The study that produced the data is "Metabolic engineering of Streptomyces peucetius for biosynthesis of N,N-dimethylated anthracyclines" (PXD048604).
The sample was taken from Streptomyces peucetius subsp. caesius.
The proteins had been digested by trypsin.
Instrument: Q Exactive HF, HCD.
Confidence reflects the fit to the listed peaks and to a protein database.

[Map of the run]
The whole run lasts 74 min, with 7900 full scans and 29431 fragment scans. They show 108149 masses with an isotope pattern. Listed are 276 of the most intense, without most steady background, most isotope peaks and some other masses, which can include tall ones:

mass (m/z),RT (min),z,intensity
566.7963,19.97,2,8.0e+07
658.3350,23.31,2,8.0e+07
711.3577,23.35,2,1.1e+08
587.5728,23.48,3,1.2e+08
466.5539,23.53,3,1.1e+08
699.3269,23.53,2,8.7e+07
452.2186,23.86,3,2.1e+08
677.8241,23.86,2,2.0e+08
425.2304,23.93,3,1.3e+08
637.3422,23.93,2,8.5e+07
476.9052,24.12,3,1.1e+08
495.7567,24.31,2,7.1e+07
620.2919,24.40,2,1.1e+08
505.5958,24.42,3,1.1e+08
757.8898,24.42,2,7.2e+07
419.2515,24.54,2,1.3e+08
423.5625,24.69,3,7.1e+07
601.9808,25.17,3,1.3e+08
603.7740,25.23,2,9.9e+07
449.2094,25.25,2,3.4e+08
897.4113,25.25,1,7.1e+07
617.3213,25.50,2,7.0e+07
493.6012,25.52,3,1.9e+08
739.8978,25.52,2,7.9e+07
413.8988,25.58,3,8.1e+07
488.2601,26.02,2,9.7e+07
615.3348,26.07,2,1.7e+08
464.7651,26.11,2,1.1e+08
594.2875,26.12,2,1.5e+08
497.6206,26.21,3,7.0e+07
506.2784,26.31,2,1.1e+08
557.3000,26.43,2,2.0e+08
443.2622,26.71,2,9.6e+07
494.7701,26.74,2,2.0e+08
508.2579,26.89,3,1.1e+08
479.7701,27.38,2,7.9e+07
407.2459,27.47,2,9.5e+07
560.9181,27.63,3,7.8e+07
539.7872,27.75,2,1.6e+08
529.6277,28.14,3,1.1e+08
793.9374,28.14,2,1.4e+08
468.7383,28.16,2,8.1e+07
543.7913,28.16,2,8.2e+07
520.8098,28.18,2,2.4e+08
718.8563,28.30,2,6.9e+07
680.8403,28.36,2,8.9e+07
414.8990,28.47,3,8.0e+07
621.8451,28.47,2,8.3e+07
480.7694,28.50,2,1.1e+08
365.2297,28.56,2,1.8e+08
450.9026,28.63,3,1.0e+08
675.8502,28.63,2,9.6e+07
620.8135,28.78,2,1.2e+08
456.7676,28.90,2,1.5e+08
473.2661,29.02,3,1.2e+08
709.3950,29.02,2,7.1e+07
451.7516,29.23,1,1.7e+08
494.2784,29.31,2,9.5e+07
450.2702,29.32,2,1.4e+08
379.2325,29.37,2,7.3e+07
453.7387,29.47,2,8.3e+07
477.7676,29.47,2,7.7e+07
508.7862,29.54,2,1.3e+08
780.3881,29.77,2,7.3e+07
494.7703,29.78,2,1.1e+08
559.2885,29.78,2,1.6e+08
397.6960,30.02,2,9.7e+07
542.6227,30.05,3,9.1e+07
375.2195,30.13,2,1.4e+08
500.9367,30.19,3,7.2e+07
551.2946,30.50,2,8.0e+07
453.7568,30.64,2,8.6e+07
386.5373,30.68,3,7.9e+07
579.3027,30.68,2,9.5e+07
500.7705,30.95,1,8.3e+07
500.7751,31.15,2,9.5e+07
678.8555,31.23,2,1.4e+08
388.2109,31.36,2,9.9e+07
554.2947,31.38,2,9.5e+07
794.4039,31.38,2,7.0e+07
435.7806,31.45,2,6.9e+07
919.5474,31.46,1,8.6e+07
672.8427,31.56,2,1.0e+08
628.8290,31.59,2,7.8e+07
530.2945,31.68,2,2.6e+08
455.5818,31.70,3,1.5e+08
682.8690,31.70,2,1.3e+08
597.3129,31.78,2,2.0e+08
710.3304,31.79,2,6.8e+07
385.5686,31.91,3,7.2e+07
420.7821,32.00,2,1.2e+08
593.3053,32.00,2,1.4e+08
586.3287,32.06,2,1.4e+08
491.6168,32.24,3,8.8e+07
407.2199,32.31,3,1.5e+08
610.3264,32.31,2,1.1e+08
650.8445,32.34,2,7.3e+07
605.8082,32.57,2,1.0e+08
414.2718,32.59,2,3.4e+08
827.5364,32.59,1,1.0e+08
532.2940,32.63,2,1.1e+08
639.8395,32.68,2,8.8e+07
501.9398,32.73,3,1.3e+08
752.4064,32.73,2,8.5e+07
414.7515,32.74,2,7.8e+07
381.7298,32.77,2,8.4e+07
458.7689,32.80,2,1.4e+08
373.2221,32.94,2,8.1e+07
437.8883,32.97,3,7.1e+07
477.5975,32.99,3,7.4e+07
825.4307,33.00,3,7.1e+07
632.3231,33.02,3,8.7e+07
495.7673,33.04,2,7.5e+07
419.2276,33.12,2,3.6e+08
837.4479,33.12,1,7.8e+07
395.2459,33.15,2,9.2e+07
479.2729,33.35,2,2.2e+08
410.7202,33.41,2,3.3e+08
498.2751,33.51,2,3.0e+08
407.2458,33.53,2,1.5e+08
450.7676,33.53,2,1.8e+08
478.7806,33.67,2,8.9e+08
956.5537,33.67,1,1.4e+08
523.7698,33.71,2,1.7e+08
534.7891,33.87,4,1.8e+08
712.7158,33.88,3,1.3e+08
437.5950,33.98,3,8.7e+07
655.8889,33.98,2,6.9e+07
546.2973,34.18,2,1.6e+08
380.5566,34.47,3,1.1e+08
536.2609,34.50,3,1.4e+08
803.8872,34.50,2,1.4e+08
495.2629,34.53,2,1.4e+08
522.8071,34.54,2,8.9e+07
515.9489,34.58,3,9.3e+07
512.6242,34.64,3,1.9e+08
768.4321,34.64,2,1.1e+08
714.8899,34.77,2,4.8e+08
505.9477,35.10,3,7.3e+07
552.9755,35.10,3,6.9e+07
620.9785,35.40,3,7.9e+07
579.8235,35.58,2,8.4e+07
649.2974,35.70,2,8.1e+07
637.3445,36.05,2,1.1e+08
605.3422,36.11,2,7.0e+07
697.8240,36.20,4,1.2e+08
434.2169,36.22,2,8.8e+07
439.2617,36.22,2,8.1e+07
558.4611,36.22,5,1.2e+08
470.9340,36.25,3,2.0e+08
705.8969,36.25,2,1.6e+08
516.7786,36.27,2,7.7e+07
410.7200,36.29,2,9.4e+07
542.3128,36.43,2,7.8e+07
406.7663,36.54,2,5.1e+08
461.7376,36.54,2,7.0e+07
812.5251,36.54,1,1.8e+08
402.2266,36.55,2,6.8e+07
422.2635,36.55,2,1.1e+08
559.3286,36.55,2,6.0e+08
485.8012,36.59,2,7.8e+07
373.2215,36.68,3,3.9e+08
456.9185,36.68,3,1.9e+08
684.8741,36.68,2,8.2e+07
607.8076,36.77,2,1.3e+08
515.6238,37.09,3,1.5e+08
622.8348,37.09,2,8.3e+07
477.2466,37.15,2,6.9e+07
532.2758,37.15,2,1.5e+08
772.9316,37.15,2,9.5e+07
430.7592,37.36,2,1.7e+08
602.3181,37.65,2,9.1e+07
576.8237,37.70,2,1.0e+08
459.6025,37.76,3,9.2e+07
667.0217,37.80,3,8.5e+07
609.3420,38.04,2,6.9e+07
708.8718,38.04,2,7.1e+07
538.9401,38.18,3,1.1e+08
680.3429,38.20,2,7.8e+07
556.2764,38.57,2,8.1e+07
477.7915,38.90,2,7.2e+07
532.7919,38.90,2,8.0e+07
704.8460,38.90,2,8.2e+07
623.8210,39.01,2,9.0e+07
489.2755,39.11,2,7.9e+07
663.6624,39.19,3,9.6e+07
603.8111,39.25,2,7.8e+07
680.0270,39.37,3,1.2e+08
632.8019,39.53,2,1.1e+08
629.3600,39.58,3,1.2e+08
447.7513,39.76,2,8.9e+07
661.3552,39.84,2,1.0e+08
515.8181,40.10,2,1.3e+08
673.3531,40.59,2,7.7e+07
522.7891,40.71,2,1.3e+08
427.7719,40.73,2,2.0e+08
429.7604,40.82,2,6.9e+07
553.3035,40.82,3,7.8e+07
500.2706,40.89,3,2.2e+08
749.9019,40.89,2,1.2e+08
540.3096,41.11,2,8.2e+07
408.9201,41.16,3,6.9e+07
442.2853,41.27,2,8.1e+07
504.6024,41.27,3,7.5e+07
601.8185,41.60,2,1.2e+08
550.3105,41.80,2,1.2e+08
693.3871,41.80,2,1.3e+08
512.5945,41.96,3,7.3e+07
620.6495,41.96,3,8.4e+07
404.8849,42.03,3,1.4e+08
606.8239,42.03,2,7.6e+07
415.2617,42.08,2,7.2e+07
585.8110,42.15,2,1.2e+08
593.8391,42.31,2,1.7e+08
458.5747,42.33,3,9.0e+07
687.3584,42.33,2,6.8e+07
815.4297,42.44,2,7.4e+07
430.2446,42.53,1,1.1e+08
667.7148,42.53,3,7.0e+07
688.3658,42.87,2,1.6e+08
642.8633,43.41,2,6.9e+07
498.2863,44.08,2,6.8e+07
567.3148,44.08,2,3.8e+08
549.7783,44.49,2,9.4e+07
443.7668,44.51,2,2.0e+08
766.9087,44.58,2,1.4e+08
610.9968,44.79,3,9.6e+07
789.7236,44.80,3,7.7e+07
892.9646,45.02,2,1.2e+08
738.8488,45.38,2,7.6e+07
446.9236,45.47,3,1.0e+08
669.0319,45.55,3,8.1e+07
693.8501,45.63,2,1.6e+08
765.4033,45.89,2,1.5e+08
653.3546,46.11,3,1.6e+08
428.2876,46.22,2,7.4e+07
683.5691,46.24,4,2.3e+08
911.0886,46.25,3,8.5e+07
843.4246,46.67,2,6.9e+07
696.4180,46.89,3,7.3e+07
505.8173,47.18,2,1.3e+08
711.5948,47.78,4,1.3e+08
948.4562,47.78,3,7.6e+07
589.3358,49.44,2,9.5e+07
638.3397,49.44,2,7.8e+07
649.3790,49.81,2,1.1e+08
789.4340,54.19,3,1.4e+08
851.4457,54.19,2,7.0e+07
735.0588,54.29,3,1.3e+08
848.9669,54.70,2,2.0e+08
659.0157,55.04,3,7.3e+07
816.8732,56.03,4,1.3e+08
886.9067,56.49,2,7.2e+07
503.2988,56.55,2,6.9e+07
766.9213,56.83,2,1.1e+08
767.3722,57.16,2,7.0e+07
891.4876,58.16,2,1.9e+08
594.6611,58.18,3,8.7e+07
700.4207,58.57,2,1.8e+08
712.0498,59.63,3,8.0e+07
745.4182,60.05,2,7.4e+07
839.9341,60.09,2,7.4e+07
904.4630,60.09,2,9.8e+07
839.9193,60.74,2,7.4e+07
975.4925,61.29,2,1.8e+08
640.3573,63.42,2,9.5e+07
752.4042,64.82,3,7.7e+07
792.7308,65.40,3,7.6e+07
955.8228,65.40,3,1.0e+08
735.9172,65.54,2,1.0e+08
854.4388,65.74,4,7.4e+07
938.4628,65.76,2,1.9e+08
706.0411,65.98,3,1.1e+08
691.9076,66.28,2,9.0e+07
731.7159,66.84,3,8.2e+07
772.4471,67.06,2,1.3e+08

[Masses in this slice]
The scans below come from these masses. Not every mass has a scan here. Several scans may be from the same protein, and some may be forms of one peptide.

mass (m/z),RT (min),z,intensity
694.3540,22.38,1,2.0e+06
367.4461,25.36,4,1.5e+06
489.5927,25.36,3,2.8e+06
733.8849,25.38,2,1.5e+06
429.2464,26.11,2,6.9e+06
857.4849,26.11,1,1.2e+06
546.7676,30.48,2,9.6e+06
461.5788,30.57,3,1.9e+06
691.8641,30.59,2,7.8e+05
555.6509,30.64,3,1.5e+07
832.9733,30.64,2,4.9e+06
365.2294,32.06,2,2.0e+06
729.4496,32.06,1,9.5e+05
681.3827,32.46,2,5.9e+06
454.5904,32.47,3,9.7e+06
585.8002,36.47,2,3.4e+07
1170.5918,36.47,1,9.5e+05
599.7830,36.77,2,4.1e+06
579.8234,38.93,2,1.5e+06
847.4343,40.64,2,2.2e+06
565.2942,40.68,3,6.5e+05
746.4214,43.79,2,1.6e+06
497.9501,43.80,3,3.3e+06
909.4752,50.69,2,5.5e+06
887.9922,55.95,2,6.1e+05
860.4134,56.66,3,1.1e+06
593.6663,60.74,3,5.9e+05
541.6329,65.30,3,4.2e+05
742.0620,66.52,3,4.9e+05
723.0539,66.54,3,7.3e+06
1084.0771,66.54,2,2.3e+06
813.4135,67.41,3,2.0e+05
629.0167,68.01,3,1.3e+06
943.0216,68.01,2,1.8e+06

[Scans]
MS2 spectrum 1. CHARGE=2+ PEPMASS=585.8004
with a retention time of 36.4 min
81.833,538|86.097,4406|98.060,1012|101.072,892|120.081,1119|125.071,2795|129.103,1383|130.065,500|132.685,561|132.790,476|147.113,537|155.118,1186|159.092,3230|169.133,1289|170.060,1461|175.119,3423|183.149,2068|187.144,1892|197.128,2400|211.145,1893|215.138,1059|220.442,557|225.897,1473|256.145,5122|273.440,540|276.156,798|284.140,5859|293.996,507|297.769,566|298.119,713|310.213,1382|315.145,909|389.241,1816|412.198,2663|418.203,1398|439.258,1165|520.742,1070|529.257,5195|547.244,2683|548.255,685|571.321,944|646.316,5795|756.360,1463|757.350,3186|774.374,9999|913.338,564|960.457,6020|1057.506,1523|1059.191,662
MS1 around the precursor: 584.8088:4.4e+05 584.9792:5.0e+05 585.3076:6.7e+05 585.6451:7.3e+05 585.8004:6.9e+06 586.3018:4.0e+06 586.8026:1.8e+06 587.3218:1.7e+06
Interpretation: IPWQVEQDR
Certainty: very high
Ions assigned: 175.119 -> y1+, 418.203 -> y3+, 547.244 -> y4+, 646.316 -> y5+, 774.374 -> y6+, 960.457 -> y7+, 1057.506 -> y8+, 529.257 -> y8++, 211.145 -> b2+, 315.145 -> y5-NH3++, 756.360 -> y6-H2O+, 757.350 -> y6-NH3+, 520.742 -> y8-NH3++, 183.149 -> a2+, 256.145 -> internal PW-CO, 284.140 -> internal PW, 412.198 -> internal PWQ, 86.097 -> immonium L/I, 101.072 -> immonium Q, 159.092 -> immonium W

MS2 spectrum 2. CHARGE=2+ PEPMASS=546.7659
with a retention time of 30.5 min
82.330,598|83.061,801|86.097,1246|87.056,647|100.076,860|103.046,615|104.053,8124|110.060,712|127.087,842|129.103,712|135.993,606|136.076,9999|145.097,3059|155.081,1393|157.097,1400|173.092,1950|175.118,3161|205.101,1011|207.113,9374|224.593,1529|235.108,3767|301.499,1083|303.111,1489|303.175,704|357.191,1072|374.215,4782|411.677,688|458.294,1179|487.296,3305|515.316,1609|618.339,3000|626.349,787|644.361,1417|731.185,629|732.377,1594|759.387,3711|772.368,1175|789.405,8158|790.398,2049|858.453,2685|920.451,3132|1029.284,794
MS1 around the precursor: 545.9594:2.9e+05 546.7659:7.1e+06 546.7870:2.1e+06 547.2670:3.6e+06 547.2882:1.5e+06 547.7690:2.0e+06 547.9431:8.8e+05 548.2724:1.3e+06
Interpretation: ATMGNMIAQR
Certainty: high
Ions assigned: 175.118 -> y1+, 303.175 -> y2+, 374.215 -> y3+, 487.296 -> y4+, 618.339 -> y5+, 732.377 -> y6+, 789.405 -> y7+, 920.451 -> y8+, 173.092 -> b2+, 357.191 -> y3-NH3+, 772.368 -> y7-NH3+, 155.081 -> b2-H2O+, 145.097 -> a2+, 303.111 -> internal MGN, 86.097 -> immonium L/I, 87.056 -> immonium N, 104.053 -> immonium M

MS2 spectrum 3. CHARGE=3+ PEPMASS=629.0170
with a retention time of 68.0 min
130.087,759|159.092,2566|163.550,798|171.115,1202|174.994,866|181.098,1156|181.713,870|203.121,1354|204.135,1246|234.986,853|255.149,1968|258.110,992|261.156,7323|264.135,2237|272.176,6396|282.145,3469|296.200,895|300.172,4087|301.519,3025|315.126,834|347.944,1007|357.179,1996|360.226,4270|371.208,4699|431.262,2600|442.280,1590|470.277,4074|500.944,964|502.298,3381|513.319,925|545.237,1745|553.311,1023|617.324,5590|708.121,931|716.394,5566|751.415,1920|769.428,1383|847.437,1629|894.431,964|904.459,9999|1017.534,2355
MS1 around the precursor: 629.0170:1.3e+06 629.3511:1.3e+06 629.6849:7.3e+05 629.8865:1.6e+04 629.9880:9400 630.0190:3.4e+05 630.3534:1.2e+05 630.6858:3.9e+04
Interpretation: WIAVPTTVLGMVDAAVGGK
Certainty: very high
Ions assigned: 204.135 -> y2+, 261.156 -> y3+, 360.226 -> y4+, 431.262 -> y5+, 502.298 -> y6+, 617.324 -> y7+, 716.394 -> y8+, 847.437 -> y9+, 904.459 -> y10+, 1017.534 -> y11+, 300.172 -> b2+, 371.208 -> b3+, 470.277 -> b4+, 769.428 -> b7+, 130.087 -> y1-NH3+, 751.415 -> b7-H2O+, 272.176 -> a2+, 442.280 -> a4+, 171.115 -> internal AV, 258.110 -> internal DAA, 357.179 -> internal VDAA, 159.092 -> immonium W

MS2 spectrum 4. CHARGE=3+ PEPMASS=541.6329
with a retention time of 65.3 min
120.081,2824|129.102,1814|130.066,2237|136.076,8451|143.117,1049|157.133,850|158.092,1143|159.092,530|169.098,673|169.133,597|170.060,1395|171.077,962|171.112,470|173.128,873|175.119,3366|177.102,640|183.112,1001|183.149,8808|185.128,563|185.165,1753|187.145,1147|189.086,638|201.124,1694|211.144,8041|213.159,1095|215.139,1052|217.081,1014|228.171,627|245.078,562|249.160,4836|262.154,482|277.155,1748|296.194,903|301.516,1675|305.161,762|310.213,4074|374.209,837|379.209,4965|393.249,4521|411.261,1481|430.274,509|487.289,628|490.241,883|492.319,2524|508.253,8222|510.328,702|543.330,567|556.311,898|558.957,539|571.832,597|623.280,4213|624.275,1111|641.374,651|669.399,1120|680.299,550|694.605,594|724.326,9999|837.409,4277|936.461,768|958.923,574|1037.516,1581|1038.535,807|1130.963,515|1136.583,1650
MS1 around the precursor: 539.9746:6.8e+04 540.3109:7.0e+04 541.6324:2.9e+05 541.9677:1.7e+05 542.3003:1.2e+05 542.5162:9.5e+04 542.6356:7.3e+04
Interpretation: IYPIVTVITDEGFR
Certainty: very high
Ions assigned: 175.119 -> y1+, 379.209 -> y3+, 508.253 -> y4+, 623.280 -> y5+, 724.326 -> y6+, 837.409 -> y7+, 1037.516 -> y9+, 1136.583 -> y10+, 277.155 -> b2+, 374.209 -> b3+, 487.289 -> b4+, 158.092 -> y1-NH3+, 305.161 -> y2-NH3+, 490.241 -> y4-H2O+, 669.399 -> b6-H2O+, 249.160 -> a2+, 173.128 -> internal VT-CO, 183.112 -> internal VT-H2O, 183.149 -> internal PI-CO, 185.165 -> internal IV-CO, 187.145 -> internal IT-CO, 189.086 -> internal TD-CO, 201.124 -> internal VT, 211.144 -> internal PI, 213.159 -> internal IV, 215.139 -> internal IT, 217.081 -> internal TD, 245.078 -> internal DE, 310.213 -> internal PIV, 411.261 -> internal PIVT, 510.328 -> internal PIVTV, 120.081 -> immonium F, 136.076 -> immonium Y

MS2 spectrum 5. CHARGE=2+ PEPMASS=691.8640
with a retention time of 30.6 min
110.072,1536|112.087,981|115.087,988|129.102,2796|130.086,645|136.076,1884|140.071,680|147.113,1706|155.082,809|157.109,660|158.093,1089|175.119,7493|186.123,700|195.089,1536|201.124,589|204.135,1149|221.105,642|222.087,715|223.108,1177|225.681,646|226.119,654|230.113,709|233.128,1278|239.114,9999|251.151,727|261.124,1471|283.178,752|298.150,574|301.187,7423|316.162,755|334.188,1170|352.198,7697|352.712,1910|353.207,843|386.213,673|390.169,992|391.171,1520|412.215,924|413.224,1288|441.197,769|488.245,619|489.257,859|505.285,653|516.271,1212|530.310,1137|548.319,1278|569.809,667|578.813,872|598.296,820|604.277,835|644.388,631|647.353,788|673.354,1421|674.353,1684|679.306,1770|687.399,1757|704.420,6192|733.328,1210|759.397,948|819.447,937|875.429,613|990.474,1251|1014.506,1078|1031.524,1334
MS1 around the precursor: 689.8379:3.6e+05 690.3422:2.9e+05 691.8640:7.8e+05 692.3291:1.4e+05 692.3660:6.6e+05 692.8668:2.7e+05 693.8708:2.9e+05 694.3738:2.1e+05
Interpretation: THLPDDPYLRR
Certainty: very high
Ions assigned: 175.119 -> y1+, 704.420 -> y5+, 352.712 -> y5++, 819.447 -> y6+, 1031.524 -> y8+, 516.271 -> y8++, 239.114 -> b2+, 352.198 -> b3+, 679.306 -> b6+, 157.109 -> y1-H2O+, 158.093 -> y1-NH3+, 687.399 -> y5-NH3+, 1014.506 -> y8-NH3+, 221.105 -> b2-H2O+, 334.188 -> b3-H2O+, 233.128 -> internal PY-CO, 251.151 -> internal HL, 261.124 -> internal PY, 441.197 -> internal LPDD, 530.310 -> internal PYLR, 110.072 -> immonium H, 112.087 -> immonium R-NH3, 136.076 -> immonium Y

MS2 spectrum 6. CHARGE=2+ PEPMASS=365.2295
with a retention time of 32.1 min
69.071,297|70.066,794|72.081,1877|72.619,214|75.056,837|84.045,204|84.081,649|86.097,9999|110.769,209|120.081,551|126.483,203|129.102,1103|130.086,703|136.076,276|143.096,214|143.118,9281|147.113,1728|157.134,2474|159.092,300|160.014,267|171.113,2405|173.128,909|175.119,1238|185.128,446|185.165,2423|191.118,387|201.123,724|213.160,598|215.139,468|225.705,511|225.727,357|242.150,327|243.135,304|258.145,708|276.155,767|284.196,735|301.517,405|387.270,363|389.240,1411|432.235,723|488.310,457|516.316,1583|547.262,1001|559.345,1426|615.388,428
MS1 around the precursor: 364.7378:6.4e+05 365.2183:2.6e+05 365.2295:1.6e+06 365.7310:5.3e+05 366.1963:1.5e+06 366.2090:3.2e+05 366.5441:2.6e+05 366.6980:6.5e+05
Interpretation: GIAVLEK
Certainty: very high
Ions assigned: 147.113 -> y1+, 276.155 -> y2+, 389.240 -> y3+, 488.310 -> y4+, 559.345 -> y5+, 171.113 -> b2+, 242.150 -> b3+, 129.102 -> y1-H2O+, 130.086 -> y1-NH3+, 258.145 -> y2-H2O+, 143.118 -> a2+, 157.134 -> internal IA-CO, 185.128 -> internal IA, 185.165 -> internal VL-CO, 213.160 -> internal VL, 215.139 -> internal LE-CO, 243.135 -> internal LE, 284.196 -> internal IAV, 72.081 -> immonium V, 84.045 -> immonium E-H2O, 84.081 -> immonium K-NH3, 86.097 -> immonium L/I

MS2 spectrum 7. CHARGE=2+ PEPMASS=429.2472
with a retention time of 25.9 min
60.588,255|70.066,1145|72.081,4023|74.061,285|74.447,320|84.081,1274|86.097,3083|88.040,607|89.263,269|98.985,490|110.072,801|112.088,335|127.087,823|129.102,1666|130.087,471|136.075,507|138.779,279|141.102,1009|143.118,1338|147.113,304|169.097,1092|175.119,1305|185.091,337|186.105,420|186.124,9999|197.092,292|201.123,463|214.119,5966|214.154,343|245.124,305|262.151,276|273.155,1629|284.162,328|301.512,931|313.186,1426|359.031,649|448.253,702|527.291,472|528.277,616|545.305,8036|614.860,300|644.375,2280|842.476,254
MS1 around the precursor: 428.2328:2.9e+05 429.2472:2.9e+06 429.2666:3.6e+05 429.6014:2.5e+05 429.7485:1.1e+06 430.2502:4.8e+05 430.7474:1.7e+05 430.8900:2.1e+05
Interpretation: NVVPSVSR
Certainty: very high
Ions assigned: 175.119 -> y1+, 262.151 -> y2+, 448.253 -> y4+, 545.305 -> y5+, 273.155 -> y5++, 644.375 -> y6+, 214.119 -> b2+, 313.186 -> b3+, 245.124 -> y2-NH3+, 527.291 -> y5-H2O+, 528.277 -> y5-NH3+, 197.092 -> b2-NH3+, 186.124 -> a2+, 185.091 -> internal PS, 284.162 -> internal VPS, 70.066 -> immonium P, 72.081 -> immonium V, 112.088 -> immonium R-NH3

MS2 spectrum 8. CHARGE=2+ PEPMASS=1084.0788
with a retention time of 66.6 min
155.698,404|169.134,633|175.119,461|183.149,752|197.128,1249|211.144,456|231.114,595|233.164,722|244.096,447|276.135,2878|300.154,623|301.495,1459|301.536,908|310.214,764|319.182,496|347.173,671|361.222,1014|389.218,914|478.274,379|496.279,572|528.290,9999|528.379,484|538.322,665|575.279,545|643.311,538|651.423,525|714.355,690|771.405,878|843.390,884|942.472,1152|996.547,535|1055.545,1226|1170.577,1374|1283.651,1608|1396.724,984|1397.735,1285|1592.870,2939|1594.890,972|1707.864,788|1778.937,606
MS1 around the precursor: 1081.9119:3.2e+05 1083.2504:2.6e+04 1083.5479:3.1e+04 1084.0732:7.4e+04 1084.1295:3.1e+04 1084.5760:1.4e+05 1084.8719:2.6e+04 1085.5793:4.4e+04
Interpretation: AGFIADPVILDLVEADPQGAR
Certainty: very high
Ions assigned: 175.119 -> y1+, 528.290 -> y5+, 643.311 -> y6+, 714.355 -> y7+, 843.390 -> y8+, 942.472 -> y9+, 1055.545 -> y10+, 1170.577 -> y11+, 1283.651 -> y12+, 1396.724 -> y13+, 1592.870 -> y15+, 1707.864 -> y16+, 1778.937 -> y17+, 276.135 -> b3+, 389.218 -> b4+, 575.279 -> b6+, 771.405 -> b8+, 361.222 -> a4+, 169.134 -> internal PV-CO, 197.128 -> internal PV, 300.154 -> internal IAD, 310.214 -> internal PVI, 538.322 -> internal PVILD, 1397.735 -> y13+ isotope

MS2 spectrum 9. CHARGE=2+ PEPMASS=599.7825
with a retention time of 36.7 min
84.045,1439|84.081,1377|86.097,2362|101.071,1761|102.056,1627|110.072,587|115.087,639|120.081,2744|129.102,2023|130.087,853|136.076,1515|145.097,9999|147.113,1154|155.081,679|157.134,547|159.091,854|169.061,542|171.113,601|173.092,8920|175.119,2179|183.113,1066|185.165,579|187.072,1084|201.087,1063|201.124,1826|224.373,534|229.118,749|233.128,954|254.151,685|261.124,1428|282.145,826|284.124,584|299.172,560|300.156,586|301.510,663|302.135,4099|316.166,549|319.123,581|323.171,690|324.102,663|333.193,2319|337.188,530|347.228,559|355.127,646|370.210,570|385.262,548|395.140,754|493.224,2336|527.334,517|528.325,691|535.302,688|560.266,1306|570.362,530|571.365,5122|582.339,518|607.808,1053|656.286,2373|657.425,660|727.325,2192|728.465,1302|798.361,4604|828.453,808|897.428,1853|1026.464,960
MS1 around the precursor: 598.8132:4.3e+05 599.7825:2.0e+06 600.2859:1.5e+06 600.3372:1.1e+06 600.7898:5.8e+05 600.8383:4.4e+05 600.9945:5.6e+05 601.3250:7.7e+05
Interpretation: TAEVAAYC(+57.02)WK
Certainty: very high
Ions assigned: 147.113 -> y1+, 333.193 -> y2+, 493.224 -> y3+, 656.286 -> y4+, 727.325 -> y5+, 798.361 -> y6+, 897.428 -> y7+, 1026.464 -> y8+, 173.092 -> b2+, 302.135 -> b3+, 129.102 -> y1-H2O+, 130.087 -> y1-NH3+, 316.166 -> y2-NH3+, 155.081 -> b2-H2O+, 284.124 -> b3-H2O+, 145.097 -> a2+, 171.113 -> internal VA, 201.087 -> internal AE, 201.124 -> internal EV-CO, 229.118 -> internal EV, 282.145 -> internal AEV-H2O, 300.156 -> internal AEV, 324.102 -> internal YC(+57.02), 395.140 -> internal AYC(+57.02), 84.045 -> immonium E-H2O, 84.081 -> immonium K-NH3, 102.056 -> immonium E, 136.076 -> immonium Y, 159.091 -> immonium W

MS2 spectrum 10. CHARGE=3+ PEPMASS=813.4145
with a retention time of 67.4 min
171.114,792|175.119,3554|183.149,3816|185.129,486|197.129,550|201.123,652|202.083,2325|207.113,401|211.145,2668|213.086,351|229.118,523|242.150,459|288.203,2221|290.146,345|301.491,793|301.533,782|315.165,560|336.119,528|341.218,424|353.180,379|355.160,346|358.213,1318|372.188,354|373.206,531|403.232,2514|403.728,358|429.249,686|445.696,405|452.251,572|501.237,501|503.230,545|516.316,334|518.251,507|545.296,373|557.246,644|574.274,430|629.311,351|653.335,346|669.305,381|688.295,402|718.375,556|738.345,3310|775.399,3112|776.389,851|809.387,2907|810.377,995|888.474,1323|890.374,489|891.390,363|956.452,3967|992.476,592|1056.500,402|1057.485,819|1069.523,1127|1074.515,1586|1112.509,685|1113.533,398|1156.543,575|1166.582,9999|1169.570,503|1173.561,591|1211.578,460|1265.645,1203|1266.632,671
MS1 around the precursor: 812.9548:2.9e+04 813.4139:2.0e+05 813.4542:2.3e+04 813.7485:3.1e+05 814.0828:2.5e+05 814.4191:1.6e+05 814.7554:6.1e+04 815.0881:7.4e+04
Interpretation: SNLGMAMQGLAVVPLFAGYDIDR
Certainty: very high
Ions assigned: 175.119 -> y1+, 290.146 -> y2+, 403.232 -> y3+, 518.251 -> y4+, 738.345 -> y6+, 809.387 -> y7+, 956.452 -> y8+, 1069.523 -> y9+, 1166.582 -> y10+, 1265.645 -> y11+, 718.375 -> y13++, 202.083 -> b2+, 315.165 -> b3+, 372.188 -> b4+, 503.230 -> b5+, 574.274 -> b6+, 890.374 -> b9+, 1074.515 -> b11+, 1173.561 -> b12+, 501.237 -> y4-NH3+, 355.160 -> b4-NH3+, 557.246 -> b6-NH3+, 1056.500 -> b11-H2O+, 1057.485 -> b11-NH3+, 1156.543 -> b12-NH3+, 171.114 -> internal LG, 183.149 -> internal PL-CO, 185.129 -> internal LA, 197.129 -> internal VP, 201.123 -> internal DI-CO, 211.145 -> internal PL, 229.118 -> internal DI, 242.150 -> internal GLA, 336.119 -> internal GYD, 341.218 -> internal GLAV, 358.213 -> internal PLF, 429.249 -> internal PLFA

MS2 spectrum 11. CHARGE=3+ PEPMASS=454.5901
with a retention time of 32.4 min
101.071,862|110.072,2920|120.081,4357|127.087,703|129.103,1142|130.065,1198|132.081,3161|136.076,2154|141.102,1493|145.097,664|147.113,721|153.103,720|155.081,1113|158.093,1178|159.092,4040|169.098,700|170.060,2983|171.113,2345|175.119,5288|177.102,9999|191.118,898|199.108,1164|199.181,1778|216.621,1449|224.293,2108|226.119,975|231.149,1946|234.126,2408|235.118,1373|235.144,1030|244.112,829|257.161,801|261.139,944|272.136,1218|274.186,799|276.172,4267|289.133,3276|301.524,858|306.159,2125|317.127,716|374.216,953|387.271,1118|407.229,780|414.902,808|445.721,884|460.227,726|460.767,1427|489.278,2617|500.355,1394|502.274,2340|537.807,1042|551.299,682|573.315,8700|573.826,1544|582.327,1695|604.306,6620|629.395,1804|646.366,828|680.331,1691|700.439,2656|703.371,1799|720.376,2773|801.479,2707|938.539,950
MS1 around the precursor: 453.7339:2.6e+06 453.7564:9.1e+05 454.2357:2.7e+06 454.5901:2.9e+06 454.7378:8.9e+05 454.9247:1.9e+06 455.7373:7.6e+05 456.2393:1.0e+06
Interpretation: TPAGPHTAELIVR
Certainty: very high
Ions assigned: 175.119 -> y1+, 274.186 -> y2+, 387.271 -> y3+, 500.355 -> y4+, 629.395 -> y5+, 700.439 -> y6+, 801.479 -> y7+, 938.539 -> y8+, 582.327 -> y11++, 199.108 -> b2+, 158.093 -> y1-NH3+, 257.161 -> y2-NH3+, 460.767 -> y8-H2O++, 537.807 -> y10-H2O++, 573.315 -> y11-H2O++, 573.826 -> y11-NH3++, 272.136 -> b6-H2O++, 171.113 -> a2+, 226.119 -> internal PAG, 460.227 -> internal PAGPH, 110.072 -> immonium H

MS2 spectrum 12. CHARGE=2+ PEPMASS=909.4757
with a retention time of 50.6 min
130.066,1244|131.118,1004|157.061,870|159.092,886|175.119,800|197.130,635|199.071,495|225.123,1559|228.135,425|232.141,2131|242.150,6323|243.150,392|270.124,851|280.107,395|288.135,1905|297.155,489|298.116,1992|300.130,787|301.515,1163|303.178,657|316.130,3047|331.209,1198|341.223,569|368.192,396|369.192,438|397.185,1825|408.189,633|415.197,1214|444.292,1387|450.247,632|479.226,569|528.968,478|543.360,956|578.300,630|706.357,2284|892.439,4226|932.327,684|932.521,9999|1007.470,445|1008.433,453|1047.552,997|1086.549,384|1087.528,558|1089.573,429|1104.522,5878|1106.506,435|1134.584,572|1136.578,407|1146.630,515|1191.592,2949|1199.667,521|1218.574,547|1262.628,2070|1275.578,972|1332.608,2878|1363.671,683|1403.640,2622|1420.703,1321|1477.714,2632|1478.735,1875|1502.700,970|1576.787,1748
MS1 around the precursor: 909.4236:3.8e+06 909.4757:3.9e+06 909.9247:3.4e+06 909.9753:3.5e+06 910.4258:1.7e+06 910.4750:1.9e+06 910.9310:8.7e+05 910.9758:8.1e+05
Interpretation: IQVGGTAGSDPYEVLVGR
Certainty: very high
Ions assigned: 175.119 -> y1+, 232.141 -> y2+, 331.209 -> y3+, 444.292 -> y4+, 543.360 -> y5+, 932.521 -> y8+, 1047.552 -> y9+, 1134.584 -> y10+, 1191.592 -> y11+, 1262.628 -> y12+, 1363.671 -> y13+, 1420.703 -> y14+, 1477.714 -> y15+, 1576.787 -> y16+, 242.150 -> b2+, 341.223 -> b3+, 1275.578 -> b13+, 225.123 -> b2-NH3+, 228.135 -> internal QV, 243.150 -> b2+ isotope

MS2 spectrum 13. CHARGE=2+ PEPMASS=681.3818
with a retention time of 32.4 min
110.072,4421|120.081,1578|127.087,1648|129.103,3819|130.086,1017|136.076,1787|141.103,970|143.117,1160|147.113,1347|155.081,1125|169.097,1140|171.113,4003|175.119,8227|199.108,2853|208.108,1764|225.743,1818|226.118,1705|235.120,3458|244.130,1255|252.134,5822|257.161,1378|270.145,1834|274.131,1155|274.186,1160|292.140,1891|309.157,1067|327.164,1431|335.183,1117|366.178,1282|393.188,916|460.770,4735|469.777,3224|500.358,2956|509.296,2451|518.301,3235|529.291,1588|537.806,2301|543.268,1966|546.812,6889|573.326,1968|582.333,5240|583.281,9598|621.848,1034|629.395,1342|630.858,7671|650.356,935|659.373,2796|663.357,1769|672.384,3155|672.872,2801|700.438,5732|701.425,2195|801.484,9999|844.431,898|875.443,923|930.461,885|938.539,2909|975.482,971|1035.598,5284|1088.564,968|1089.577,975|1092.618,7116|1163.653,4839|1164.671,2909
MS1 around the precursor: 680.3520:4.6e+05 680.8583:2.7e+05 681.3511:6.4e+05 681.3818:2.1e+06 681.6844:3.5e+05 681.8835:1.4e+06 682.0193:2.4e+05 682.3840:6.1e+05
Same neutral mass as scan 11, in a different charge state and at about the same time. Shared peaks include that scan's y1+, y2+, y4+, y5+, y6+, y7+, y8+ and y11++.
Interpretation: TPAGPHTAELIVR
Certainty: very high
Ions assigned: 175.119 -> y1+, 274.186 -> y2+, 500.358 -> y4+, 629.395 -> y5+, 700.438 -> y6+, 801.484 -> y7+, 938.539 -> y8+, 469.777 -> y8++, 1035.598 -> y9+, 518.301 -> y9++, 1092.618 -> y10+, 546.812 -> y10++, 1163.653 -> y11+, 582.333 -> y11++, 630.858 -> y12++, 199.108 -> b2+, 270.145 -> b3+, 327.164 -> b4+, 975.482 -> b10+, 1088.564 -> b11+, 257.161 -> y2-NH3+, 460.770 -> y8-H2O++, 509.296 -> y9-H2O++, 537.806 -> y10-H2O++, 573.326 -> y11-H2O++, 621.848 -> y12-H2O++, 252.134 -> b3-H2O+, 309.157 -> b4-H2O+, 543.268 -> b6-H2O+, 171.113 -> a2+, 672.384 -> parent-H2O++, 672.872 -> parent-NH3++, 127.087 -> internal GP-CO, 141.103 -> internal PA-CO, 155.081 -> internal GP, 169.097 -> internal PA, 226.118 -> internal PAG, 235.120 -> internal PH, 292.140 -> internal GPH, 393.188 -> internal GPHT, 110.072 -> immonium H, 1089.577 -> b11+ isotope

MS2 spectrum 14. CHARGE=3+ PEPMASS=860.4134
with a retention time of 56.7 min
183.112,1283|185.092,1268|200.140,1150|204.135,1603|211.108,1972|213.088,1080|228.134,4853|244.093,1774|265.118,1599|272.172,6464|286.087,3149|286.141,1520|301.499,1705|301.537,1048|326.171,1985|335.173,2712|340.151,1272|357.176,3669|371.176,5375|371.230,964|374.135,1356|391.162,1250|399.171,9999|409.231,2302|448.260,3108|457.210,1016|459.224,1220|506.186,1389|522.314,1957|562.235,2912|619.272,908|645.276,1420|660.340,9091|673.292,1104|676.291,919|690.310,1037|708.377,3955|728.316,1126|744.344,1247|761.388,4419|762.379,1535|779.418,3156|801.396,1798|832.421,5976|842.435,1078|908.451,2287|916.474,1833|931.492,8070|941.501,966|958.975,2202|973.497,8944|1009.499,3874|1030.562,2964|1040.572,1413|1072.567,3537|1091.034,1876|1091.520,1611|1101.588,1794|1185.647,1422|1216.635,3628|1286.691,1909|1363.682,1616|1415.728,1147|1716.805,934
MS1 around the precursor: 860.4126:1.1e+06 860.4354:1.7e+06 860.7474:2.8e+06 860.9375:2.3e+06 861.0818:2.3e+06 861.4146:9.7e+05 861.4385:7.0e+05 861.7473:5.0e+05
Interpretation: C(+39.99)AALYTTVDGEETLVGHAGELHPR
Certainty: moderate
Ions assigned: 272.172 -> y2+, 409.231 -> y3+, 522.314 -> y4+, 708.377 -> y6+, 779.418 -> y7+, 916.474 -> y8+, 973.497 -> y9+, 1072.567 -> y10+, 1185.647 -> y11+, 1286.691 -> y12+, 1415.728 -> y13+, 801.396 -> y15++, 908.451 -> y17++, 958.975 -> y18++, 1009.499 -> y19++, 1091.034 -> y20++, 286.087 -> b3+, 399.171 -> b4+, 562.235 -> b5+, 762.379 -> y7-NH3+, 645.276 -> b6-H2O+, 371.176 -> a4+, 265.118 -> internal YT, 371.230 -> internal TLVG

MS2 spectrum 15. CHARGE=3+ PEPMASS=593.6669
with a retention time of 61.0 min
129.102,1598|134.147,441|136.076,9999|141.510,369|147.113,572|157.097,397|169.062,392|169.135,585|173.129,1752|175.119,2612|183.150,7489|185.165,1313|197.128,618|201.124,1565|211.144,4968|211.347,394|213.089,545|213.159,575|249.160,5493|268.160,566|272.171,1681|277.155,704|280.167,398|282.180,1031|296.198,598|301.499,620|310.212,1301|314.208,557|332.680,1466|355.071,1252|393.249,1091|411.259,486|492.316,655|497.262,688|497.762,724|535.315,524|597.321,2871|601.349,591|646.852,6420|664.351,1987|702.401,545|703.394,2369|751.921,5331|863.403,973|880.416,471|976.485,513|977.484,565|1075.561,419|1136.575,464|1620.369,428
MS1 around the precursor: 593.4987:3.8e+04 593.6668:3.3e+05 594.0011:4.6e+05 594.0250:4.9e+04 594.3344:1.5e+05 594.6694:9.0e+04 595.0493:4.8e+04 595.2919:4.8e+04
Against scan 4, the neutral mass is about 156.10 Da heavier. The peaks in common include that scan's b2+ and y1+. Shifted by that mass: scan 4's y3+ to 535.315 (y4+ here), y4+ to 664.351 (y5+ here), y6+ to 880.416 (y7+ here).
Interpretation: IYPIVTVITDEGFRR
Certainty: very high
Ions assigned: 175.119 -> y1+, 535.315 -> y4+, 268.160 -> y4++, 664.351 -> y5+, 332.680 -> y5++, 880.416 -> y7+, 497.262 -> y8++, 597.321 -> y10++, 646.852 -> y11++, 703.394 -> y12++, 751.921 -> y13++, 277.155 -> b2+, 863.403 -> y7-NH3+, 976.485 -> y8-NH3+, 1075.561 -> y9-NH3+, 249.160 -> a2+, 173.129 -> internal VT-CO, 183.150 -> internal PI-CO, 185.165 -> internal IV-CO, 201.124 -> internal VT, 211.144 -> internal PI, 213.159 -> internal IV, 296.198 -> internal IVT-H2O, 310.212 -> internal PIV, 314.208 -> internal IVT, 411.259 -> internal PIVT, 136.076 -> immonium Y, 497.762 -> y8++ isotope, 977.484 -> y8-NH3+ isotope

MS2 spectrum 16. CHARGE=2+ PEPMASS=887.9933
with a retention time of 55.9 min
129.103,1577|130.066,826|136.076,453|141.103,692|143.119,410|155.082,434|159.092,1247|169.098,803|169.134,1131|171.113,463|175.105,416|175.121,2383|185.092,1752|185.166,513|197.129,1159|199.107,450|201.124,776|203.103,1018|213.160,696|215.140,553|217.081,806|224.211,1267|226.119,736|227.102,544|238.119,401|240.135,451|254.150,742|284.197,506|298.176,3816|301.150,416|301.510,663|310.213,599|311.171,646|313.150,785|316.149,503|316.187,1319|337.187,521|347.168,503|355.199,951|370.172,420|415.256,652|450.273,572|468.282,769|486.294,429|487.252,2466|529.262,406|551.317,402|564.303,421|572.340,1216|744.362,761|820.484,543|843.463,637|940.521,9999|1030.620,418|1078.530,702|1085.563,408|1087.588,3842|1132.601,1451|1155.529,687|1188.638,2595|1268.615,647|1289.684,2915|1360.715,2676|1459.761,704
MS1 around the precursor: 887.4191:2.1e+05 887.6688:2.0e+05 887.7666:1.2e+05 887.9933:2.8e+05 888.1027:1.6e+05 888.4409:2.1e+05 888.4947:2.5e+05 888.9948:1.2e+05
Interpretation: TTIVATTFPGGVVLAGDR
Certainty: very high
Ions assigned: 175.121 -> y1+, 347.168 -> y3+, 843.463 -> y9+, 940.521 -> y10+, 1087.588 -> y11+, 1188.638 -> y12+, 1289.684 -> y13+, 1360.715 -> y14+, 203.103 -> b2+, 316.187 -> b3+, 415.256 -> b4+, 486.294 -> b5+, 185.092 -> b2-H2O+, 298.176 -> b3-H2O+, 468.282 -> b5-H2O+, 175.105 -> a2+, 143.119 -> internal VA-CO, 155.082 -> internal PG, 171.113 -> internal VA, 185.166 -> internal IV-CO, 197.129 -> internal TI-H2O, 213.160 -> internal IV, 215.140 -> internal TI, 284.197 -> internal IVA, 311.171 -> internal PGGV

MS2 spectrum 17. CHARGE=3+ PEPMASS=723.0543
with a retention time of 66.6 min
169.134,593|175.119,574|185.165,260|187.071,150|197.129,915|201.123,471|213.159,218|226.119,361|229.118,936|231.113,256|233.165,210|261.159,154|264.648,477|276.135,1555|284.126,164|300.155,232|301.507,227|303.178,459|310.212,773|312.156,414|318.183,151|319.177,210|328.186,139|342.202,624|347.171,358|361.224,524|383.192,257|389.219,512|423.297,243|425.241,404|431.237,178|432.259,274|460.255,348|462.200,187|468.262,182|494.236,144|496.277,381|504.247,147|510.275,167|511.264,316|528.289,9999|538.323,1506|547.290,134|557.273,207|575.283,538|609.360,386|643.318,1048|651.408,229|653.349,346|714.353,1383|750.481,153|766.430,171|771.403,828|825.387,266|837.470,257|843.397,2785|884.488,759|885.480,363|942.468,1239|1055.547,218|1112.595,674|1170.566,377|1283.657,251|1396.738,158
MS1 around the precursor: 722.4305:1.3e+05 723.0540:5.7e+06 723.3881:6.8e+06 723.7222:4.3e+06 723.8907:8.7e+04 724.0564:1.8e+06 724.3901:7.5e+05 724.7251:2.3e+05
Same neutral mass as scan 8, in a different charge state and at about the same time. Recurring here: scan 8's y6+, y7+, y8+, y9+, y10+, y11+, y12+ and y13+.
Interpretation: AGFIADPVILDLVEADPQGAR
Certainty: very high
Ions assigned: 175.119 -> y1+, 303.178 -> y3+, 431.237 -> y4+, 528.289 -> y5+, 264.648 -> y5++, 643.318 -> y6+, 714.353 -> y7+, 843.397 -> y8+, 942.468 -> y9+, 1055.547 -> y10+, 1170.566 -> y11+, 1283.657 -> y12+, 1396.738 -> y13+, 276.135 -> b3+, 389.219 -> b4+, 460.255 -> b5+, 575.283 -> b6+, 771.403 -> b8+, 884.488 -> b9+, 1112.595 -> b11+, 511.264 -> y5-NH3+, 825.387 -> y8-H2O+, 557.273 -> b6-H2O+, 361.224 -> a4+, 432.259 -> a5+, 547.290 -> a6+, 169.134 -> internal PV-CO, 185.165 -> internal VI-CO, 187.071 -> internal AD, 197.129 -> internal PV, 201.123 -> internal LD-CO, 213.159 -> internal VI, 226.119 -> internal PQ, 229.118 -> internal LD, 233.165 -> internal FI-CO, 261.159 -> internal FI, 284.126 -> internal ADP, 300.155 -> internal IAD, 310.212 -> internal PVI, 312.156 -> internal DPV, 318.183 -> internal GFI, 328.186 -> internal DLV, 342.202 -> internal ILD, 383.192 -> internal ADPV, 423.297 -> internal PVIL, 425.241 -> internal DPVI, 538.323 -> internal PVILD, 651.408 -> internal PVILDL

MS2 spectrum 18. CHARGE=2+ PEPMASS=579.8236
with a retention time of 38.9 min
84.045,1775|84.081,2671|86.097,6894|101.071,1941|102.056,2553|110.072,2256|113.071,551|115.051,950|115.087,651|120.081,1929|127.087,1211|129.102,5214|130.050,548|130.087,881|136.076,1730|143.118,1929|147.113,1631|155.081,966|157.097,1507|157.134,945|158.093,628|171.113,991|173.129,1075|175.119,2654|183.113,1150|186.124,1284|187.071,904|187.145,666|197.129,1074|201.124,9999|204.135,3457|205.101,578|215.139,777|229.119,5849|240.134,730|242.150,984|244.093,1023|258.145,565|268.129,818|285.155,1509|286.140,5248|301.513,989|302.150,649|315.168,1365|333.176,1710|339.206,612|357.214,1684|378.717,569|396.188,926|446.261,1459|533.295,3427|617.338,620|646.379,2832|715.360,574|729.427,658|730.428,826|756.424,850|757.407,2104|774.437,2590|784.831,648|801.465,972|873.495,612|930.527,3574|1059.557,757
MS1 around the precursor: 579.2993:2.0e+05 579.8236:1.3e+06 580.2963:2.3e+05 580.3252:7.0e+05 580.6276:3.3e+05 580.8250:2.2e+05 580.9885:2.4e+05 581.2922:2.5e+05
Interpretation: VEGVQLSLEGK
Certainty: very high
Ions assigned: 147.113 -> y1+, 204.135 -> y2+, 333.176 -> y3+, 446.261 -> y4+, 533.295 -> y5+, 646.379 -> y6+, 774.437 -> y7+, 930.527 -> y9+, 229.119 -> b2+, 286.140 -> b3+, 129.102 -> y1-H2O+, 130.087 -> y1-NH3+, 186.124 -> y2-H2O+, 315.168 -> y3-H2O+, 756.424 -> y7-H2O+, 757.407 -> y7-NH3+, 378.717 -> y7-H2O++, 268.129 -> b3-H2O+, 201.124 -> a2+, 258.145 -> a3+, 157.097 -> internal GV, 187.071 -> internal EG, 242.150 -> internal QL, 285.155 -> internal GVQ, 84.045 -> immonium E-H2O, 84.081 -> immonium K-NH3, 86.097 -> immonium L/I, 101.071 -> immonium Q, 102.056 -> immonium E

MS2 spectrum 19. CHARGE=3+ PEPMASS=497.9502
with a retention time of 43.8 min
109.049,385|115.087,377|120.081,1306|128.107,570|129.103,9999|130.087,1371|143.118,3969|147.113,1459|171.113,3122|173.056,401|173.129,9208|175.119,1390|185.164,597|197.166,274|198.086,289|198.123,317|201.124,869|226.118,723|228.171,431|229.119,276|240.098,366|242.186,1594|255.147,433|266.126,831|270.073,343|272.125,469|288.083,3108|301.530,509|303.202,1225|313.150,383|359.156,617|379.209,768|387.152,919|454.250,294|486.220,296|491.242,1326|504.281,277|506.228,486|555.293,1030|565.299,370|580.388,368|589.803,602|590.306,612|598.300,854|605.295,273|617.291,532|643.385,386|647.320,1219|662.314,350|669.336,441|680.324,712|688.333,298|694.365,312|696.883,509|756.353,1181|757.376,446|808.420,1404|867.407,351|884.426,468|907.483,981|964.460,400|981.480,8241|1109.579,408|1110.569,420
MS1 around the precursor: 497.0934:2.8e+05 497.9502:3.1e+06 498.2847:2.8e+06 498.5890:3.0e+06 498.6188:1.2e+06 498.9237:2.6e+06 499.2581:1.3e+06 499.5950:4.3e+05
Interpretation: VAVLKPQSAFFER
Certainty: very high
Ions assigned: 175.119 -> y1+, 226.118 -> y3++, 598.300 -> y4+, 669.336 -> y5+, 884.426 -> y7+, 981.480 -> y8+, 491.242 -> y8++, 1109.579 -> y9+, 555.293 -> y9++, 696.883 -> y12++, 171.113 -> b2+, 867.407 -> y7-NH3+, 964.460 -> y8-NH3+, 143.118 -> a2+, 242.186 -> a3+, 313.150 -> internal PQS, 120.081 -> immonium F

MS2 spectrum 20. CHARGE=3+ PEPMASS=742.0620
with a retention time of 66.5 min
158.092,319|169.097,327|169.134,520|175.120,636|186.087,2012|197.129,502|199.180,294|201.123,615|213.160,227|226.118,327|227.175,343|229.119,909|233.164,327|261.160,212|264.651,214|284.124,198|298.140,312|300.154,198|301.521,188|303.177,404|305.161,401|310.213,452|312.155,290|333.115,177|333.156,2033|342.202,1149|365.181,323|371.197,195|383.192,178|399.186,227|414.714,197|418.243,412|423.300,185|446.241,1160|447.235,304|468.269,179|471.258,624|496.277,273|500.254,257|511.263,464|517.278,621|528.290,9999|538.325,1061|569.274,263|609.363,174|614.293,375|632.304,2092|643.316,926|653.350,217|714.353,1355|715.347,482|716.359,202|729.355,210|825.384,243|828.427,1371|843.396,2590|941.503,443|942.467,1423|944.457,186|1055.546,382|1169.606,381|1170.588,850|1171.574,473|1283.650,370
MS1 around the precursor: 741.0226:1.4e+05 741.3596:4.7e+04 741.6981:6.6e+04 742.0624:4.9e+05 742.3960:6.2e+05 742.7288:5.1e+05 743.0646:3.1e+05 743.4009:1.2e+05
Against scan 8, this peptide measures about 57.02 Da heavier. The peaks in common include that scan's y5+, y6+, y7+, y8+, y9+, y10+, y11+ and y12+. Moved by the same mass: that scan's b3+ to 333.156, b4+ to 446.241, b6+ to 632.304, b8+ to 828.427.
Interpretation: (+57.02)-AGFIADPVILDLVEADPQGAR
Certainty: moderate
Ions assigned: 175.120 -> y1+, 303.177 -> y3+, 528.290 -> y5+, 264.651 -> y5++, 643.316 -> y6+, 714.353 -> y7+, 843.396 -> y8+, 942.467 -> y9+, 1055.546 -> y10+, 1170.588 -> y11+, 1283.650 -> y12+, 186.087 -> b2+, 333.156 -> b3+, 446.241 -> b4+, 517.278 -> b5+, 632.304 -> b6+, 729.355 -> b7+, 828.427 -> b8+, 941.503 -> b9+, 1169.606 -> b11+, 511.263 -> y5-NH3+, 825.384 -> y8-H2O+, 614.293 -> b6-H2O+, 158.092 -> a2+, 305.161 -> a3+, 418.243 -> a4+, 169.134 -> internal PV-CO, 197.129 -> internal PV, 199.180 -> internal IL-CO, 201.123 -> internal LD-CO, 213.160 -> internal VI, 226.118 -> internal PQ, 227.175 -> internal IL, 229.119 -> internal LD, 233.164 -> internal FI-CO, 261.160 -> internal FI, 284.124 -> internal ADP, 300.154 -> internal IAD, 310.213 -> internal PVI, 312.155 -> internal DPV, 342.202 -> internal ILD, 383.192 -> internal ADPV, 423.300 -> internal PVIL, 538.325 -> internal PVILD

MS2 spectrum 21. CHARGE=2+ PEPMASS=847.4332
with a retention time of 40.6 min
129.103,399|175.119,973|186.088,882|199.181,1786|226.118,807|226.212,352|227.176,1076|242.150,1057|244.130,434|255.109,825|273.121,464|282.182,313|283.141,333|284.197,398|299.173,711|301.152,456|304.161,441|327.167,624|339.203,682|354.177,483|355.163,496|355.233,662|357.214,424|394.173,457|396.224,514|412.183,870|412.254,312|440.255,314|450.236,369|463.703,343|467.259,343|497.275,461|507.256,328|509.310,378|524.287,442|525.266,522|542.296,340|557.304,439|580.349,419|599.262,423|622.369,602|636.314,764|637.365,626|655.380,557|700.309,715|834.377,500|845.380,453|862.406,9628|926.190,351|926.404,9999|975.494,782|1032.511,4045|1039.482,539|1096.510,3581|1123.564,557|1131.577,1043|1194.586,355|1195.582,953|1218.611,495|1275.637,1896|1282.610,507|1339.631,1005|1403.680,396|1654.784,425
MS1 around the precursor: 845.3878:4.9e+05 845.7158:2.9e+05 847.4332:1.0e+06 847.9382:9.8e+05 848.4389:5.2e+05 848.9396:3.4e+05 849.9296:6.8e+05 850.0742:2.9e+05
Interpretation: ILQGSVGIPETGGM(+15.99)YR
Certainty: very high
Ions assigned: 175.119 -> y1+, 599.262 -> y5+, 700.309 -> y6+, 926.404 -> y8+, 463.703 -> y8++, 1039.482 -> y9+, 1096.510 -> y10+, 1195.582 -> y11+, 1282.610 -> y12+, 1339.631 -> y13+, 227.176 -> b2+, 355.233 -> b3+, 412.254 -> b4+, 655.380 -> b7+, 636.314 -> y6-CH4SO+, 862.406 -> y8-CH4SO+, 975.494 -> y9-CH4SO+, 1032.511 -> y10-CH4SO+, 1131.577 -> y11-CH4SO+, 1218.611 -> y12-CH4SO+, 1275.637 -> y13-CH4SO+, 580.349 -> b6-H2O+, 637.365 -> b7-H2O+, 199.181 -> a2+, 226.118 -> internal GSV-H2O, 244.130 -> internal GSV, 255.109 -> internal QGS-H2O, 273.121 -> internal QGS, 299.173 -> internal LQG, 301.152 -> internal GSVG, 357.214 -> internal SVGI

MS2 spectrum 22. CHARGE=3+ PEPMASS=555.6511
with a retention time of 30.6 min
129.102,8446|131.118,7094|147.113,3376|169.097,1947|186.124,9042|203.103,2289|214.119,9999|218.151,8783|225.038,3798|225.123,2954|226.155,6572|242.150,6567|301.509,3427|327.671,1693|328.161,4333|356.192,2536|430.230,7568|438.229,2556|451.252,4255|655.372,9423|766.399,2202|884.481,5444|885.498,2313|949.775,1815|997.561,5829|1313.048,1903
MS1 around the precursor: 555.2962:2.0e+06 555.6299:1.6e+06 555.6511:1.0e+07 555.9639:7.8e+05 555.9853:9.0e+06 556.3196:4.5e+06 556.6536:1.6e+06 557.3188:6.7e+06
Interpretation: LQNVNVITQPKPDAK
Certainty: very high
Ions assigned: 147.113 -> y1+, 218.151 -> y2+, 430.230 -> y4+, 655.372 -> y6+, 884.481 -> y8+, 997.561 -> y9+, 242.150 -> b2+, 356.192 -> b3+, 129.102 -> y1-H2O+, 766.399 -> y7-NH3+, 225.123 -> b2-NH3+, 438.229 -> b4-NH3+, 186.124 -> internal NV-CO, 214.119 -> internal NV, 226.155 -> internal PK, 328.161 -> internal NVN

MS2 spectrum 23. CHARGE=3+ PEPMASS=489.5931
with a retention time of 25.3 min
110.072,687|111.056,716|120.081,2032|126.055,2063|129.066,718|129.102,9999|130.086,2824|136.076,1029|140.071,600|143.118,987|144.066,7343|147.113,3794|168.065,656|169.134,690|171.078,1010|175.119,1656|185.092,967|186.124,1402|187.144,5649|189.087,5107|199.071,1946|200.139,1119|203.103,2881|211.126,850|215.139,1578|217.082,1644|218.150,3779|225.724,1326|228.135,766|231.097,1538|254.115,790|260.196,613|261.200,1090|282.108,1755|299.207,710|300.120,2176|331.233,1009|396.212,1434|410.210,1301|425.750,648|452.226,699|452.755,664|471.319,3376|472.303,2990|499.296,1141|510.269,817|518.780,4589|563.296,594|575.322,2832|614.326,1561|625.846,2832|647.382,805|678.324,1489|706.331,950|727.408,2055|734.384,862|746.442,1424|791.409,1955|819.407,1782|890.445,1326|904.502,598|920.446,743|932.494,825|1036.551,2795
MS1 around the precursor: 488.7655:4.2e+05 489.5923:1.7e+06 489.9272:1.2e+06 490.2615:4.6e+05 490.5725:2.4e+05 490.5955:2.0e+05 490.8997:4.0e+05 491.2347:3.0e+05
Interpretation: DTTLGEERPHLAK
Certainty: very high
Ions assigned: 147.113 -> y1+, 218.150 -> y2+, 331.233 -> y3+, 425.750 -> y7++, 1036.551 -> y9+, 518.780 -> y9++, 575.322 -> y10++, 625.846 -> y11++, 217.082 -> b2+, 129.102 -> y1-H2O+, 130.086 -> y1-NH3+, 200.139 -> y2-H2O+, 510.269 -> y9-NH3++, 199.071 -> b2-H2O+, 300.120 -> b3-H2O+, 189.087 -> a2+, 110.072 -> immonium H

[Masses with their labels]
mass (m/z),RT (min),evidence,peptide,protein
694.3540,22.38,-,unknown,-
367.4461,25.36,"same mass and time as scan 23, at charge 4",DTTLGEERPHLAK,-
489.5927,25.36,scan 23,DTTLGEERPHLAK,-
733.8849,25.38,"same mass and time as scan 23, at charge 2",DTTLGEERPHLAK,-
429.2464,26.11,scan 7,NVVPSVSR,pyrF
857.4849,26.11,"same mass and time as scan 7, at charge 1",NVVPSVSR,pyrF
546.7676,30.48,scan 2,ATMGNMIAQR,prcB
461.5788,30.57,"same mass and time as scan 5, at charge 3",THLPDDPYLRR,-
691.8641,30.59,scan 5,THLPDDPYLRR,-
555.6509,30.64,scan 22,LQNVNVITQPKPDAK,-
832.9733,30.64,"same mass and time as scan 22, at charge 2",LQNVNVITQPKPDAK,-
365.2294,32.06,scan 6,GIAVLEK,pyrF
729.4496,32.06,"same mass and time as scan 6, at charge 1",GIAVLEK,pyrF
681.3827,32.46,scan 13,TPAGPHTAELIVR,aroB
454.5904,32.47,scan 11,TPAGPHTAELIVR,aroB
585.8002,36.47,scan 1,IPWQVEQDR,-
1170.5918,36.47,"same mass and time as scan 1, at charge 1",IPWQVEQDR,-
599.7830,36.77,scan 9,TAEVAAYC(+57.02)WK,aroB
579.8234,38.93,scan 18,VEGVQLSLEGK,prcB
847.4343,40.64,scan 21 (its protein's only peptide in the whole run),ILQGSVGIPETGGM(+15.99)YR,Uncharacterized protein (A0ABY6IBS1) (rests on one peptide)
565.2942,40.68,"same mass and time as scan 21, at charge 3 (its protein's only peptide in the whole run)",ILQGSVGIPETGGM(+15.99)YR,Uncharacterized protein (A0ABY6IBS1) (rests on one peptide)
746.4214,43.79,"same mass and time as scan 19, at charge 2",VAVLKPQSAFFER,pyrF
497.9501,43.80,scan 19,VAVLKPQSAFFER,pyrF
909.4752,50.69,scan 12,IQVGGTAGSDPYEVLVGR,aroB
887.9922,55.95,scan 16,TTIVATTFPGGVVLAGDR,prcB
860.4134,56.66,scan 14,C(+39.99)AALYTTVDGEETLVGHAGELHPR (uncertain),-
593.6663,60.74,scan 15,IYPIVTVITDEGFRR,prcB
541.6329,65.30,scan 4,IYPIVTVITDEGFR,prcB
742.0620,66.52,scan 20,(+57.02)-AGFIADPVILDLVEADPQGAR (uncertain),"aroB, if the peptide is right"
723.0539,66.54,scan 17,AGFIADPVILDLVEADPQGAR,aroB
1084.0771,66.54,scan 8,AGFIADPVILDLVEADPQGAR,aroB
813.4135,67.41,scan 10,SNLGMAMQGLAVVPLFAGYDIDR,prcB
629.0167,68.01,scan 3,WIAVPTTVLGMVDAAVGGK,aroB
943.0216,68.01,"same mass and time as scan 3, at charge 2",WIAVPTTVLGMVDAAVGGK,aroB

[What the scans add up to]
- Scans 2, 4, 10, 15, 16 and 18: 6 peptides of Proteasome subunit beta (prcB, A0ABY6I5F2). These scans cover residues 54-71, 73-82, 122-132, 142-164 and 238-252 of its 281 residues.
- Scans 3, 8, 9, 11, 12, 13 and 17: 5 peptides of 3-dehydroquinate synthase (aroB, A0ABY6I278). These scans cover residues 9-26, 82-91, 129-147 and 193-226 of its 364 residues. Scan 20 may belong here too.
- Scans 6, 7 and 19: 3 peptides of Orotidine 5'-phosphate decarboxylase (pyrF, A0ABY6I2M1). These scans cover residues 59-71, 76-82 and 243-250 of its 280 residues.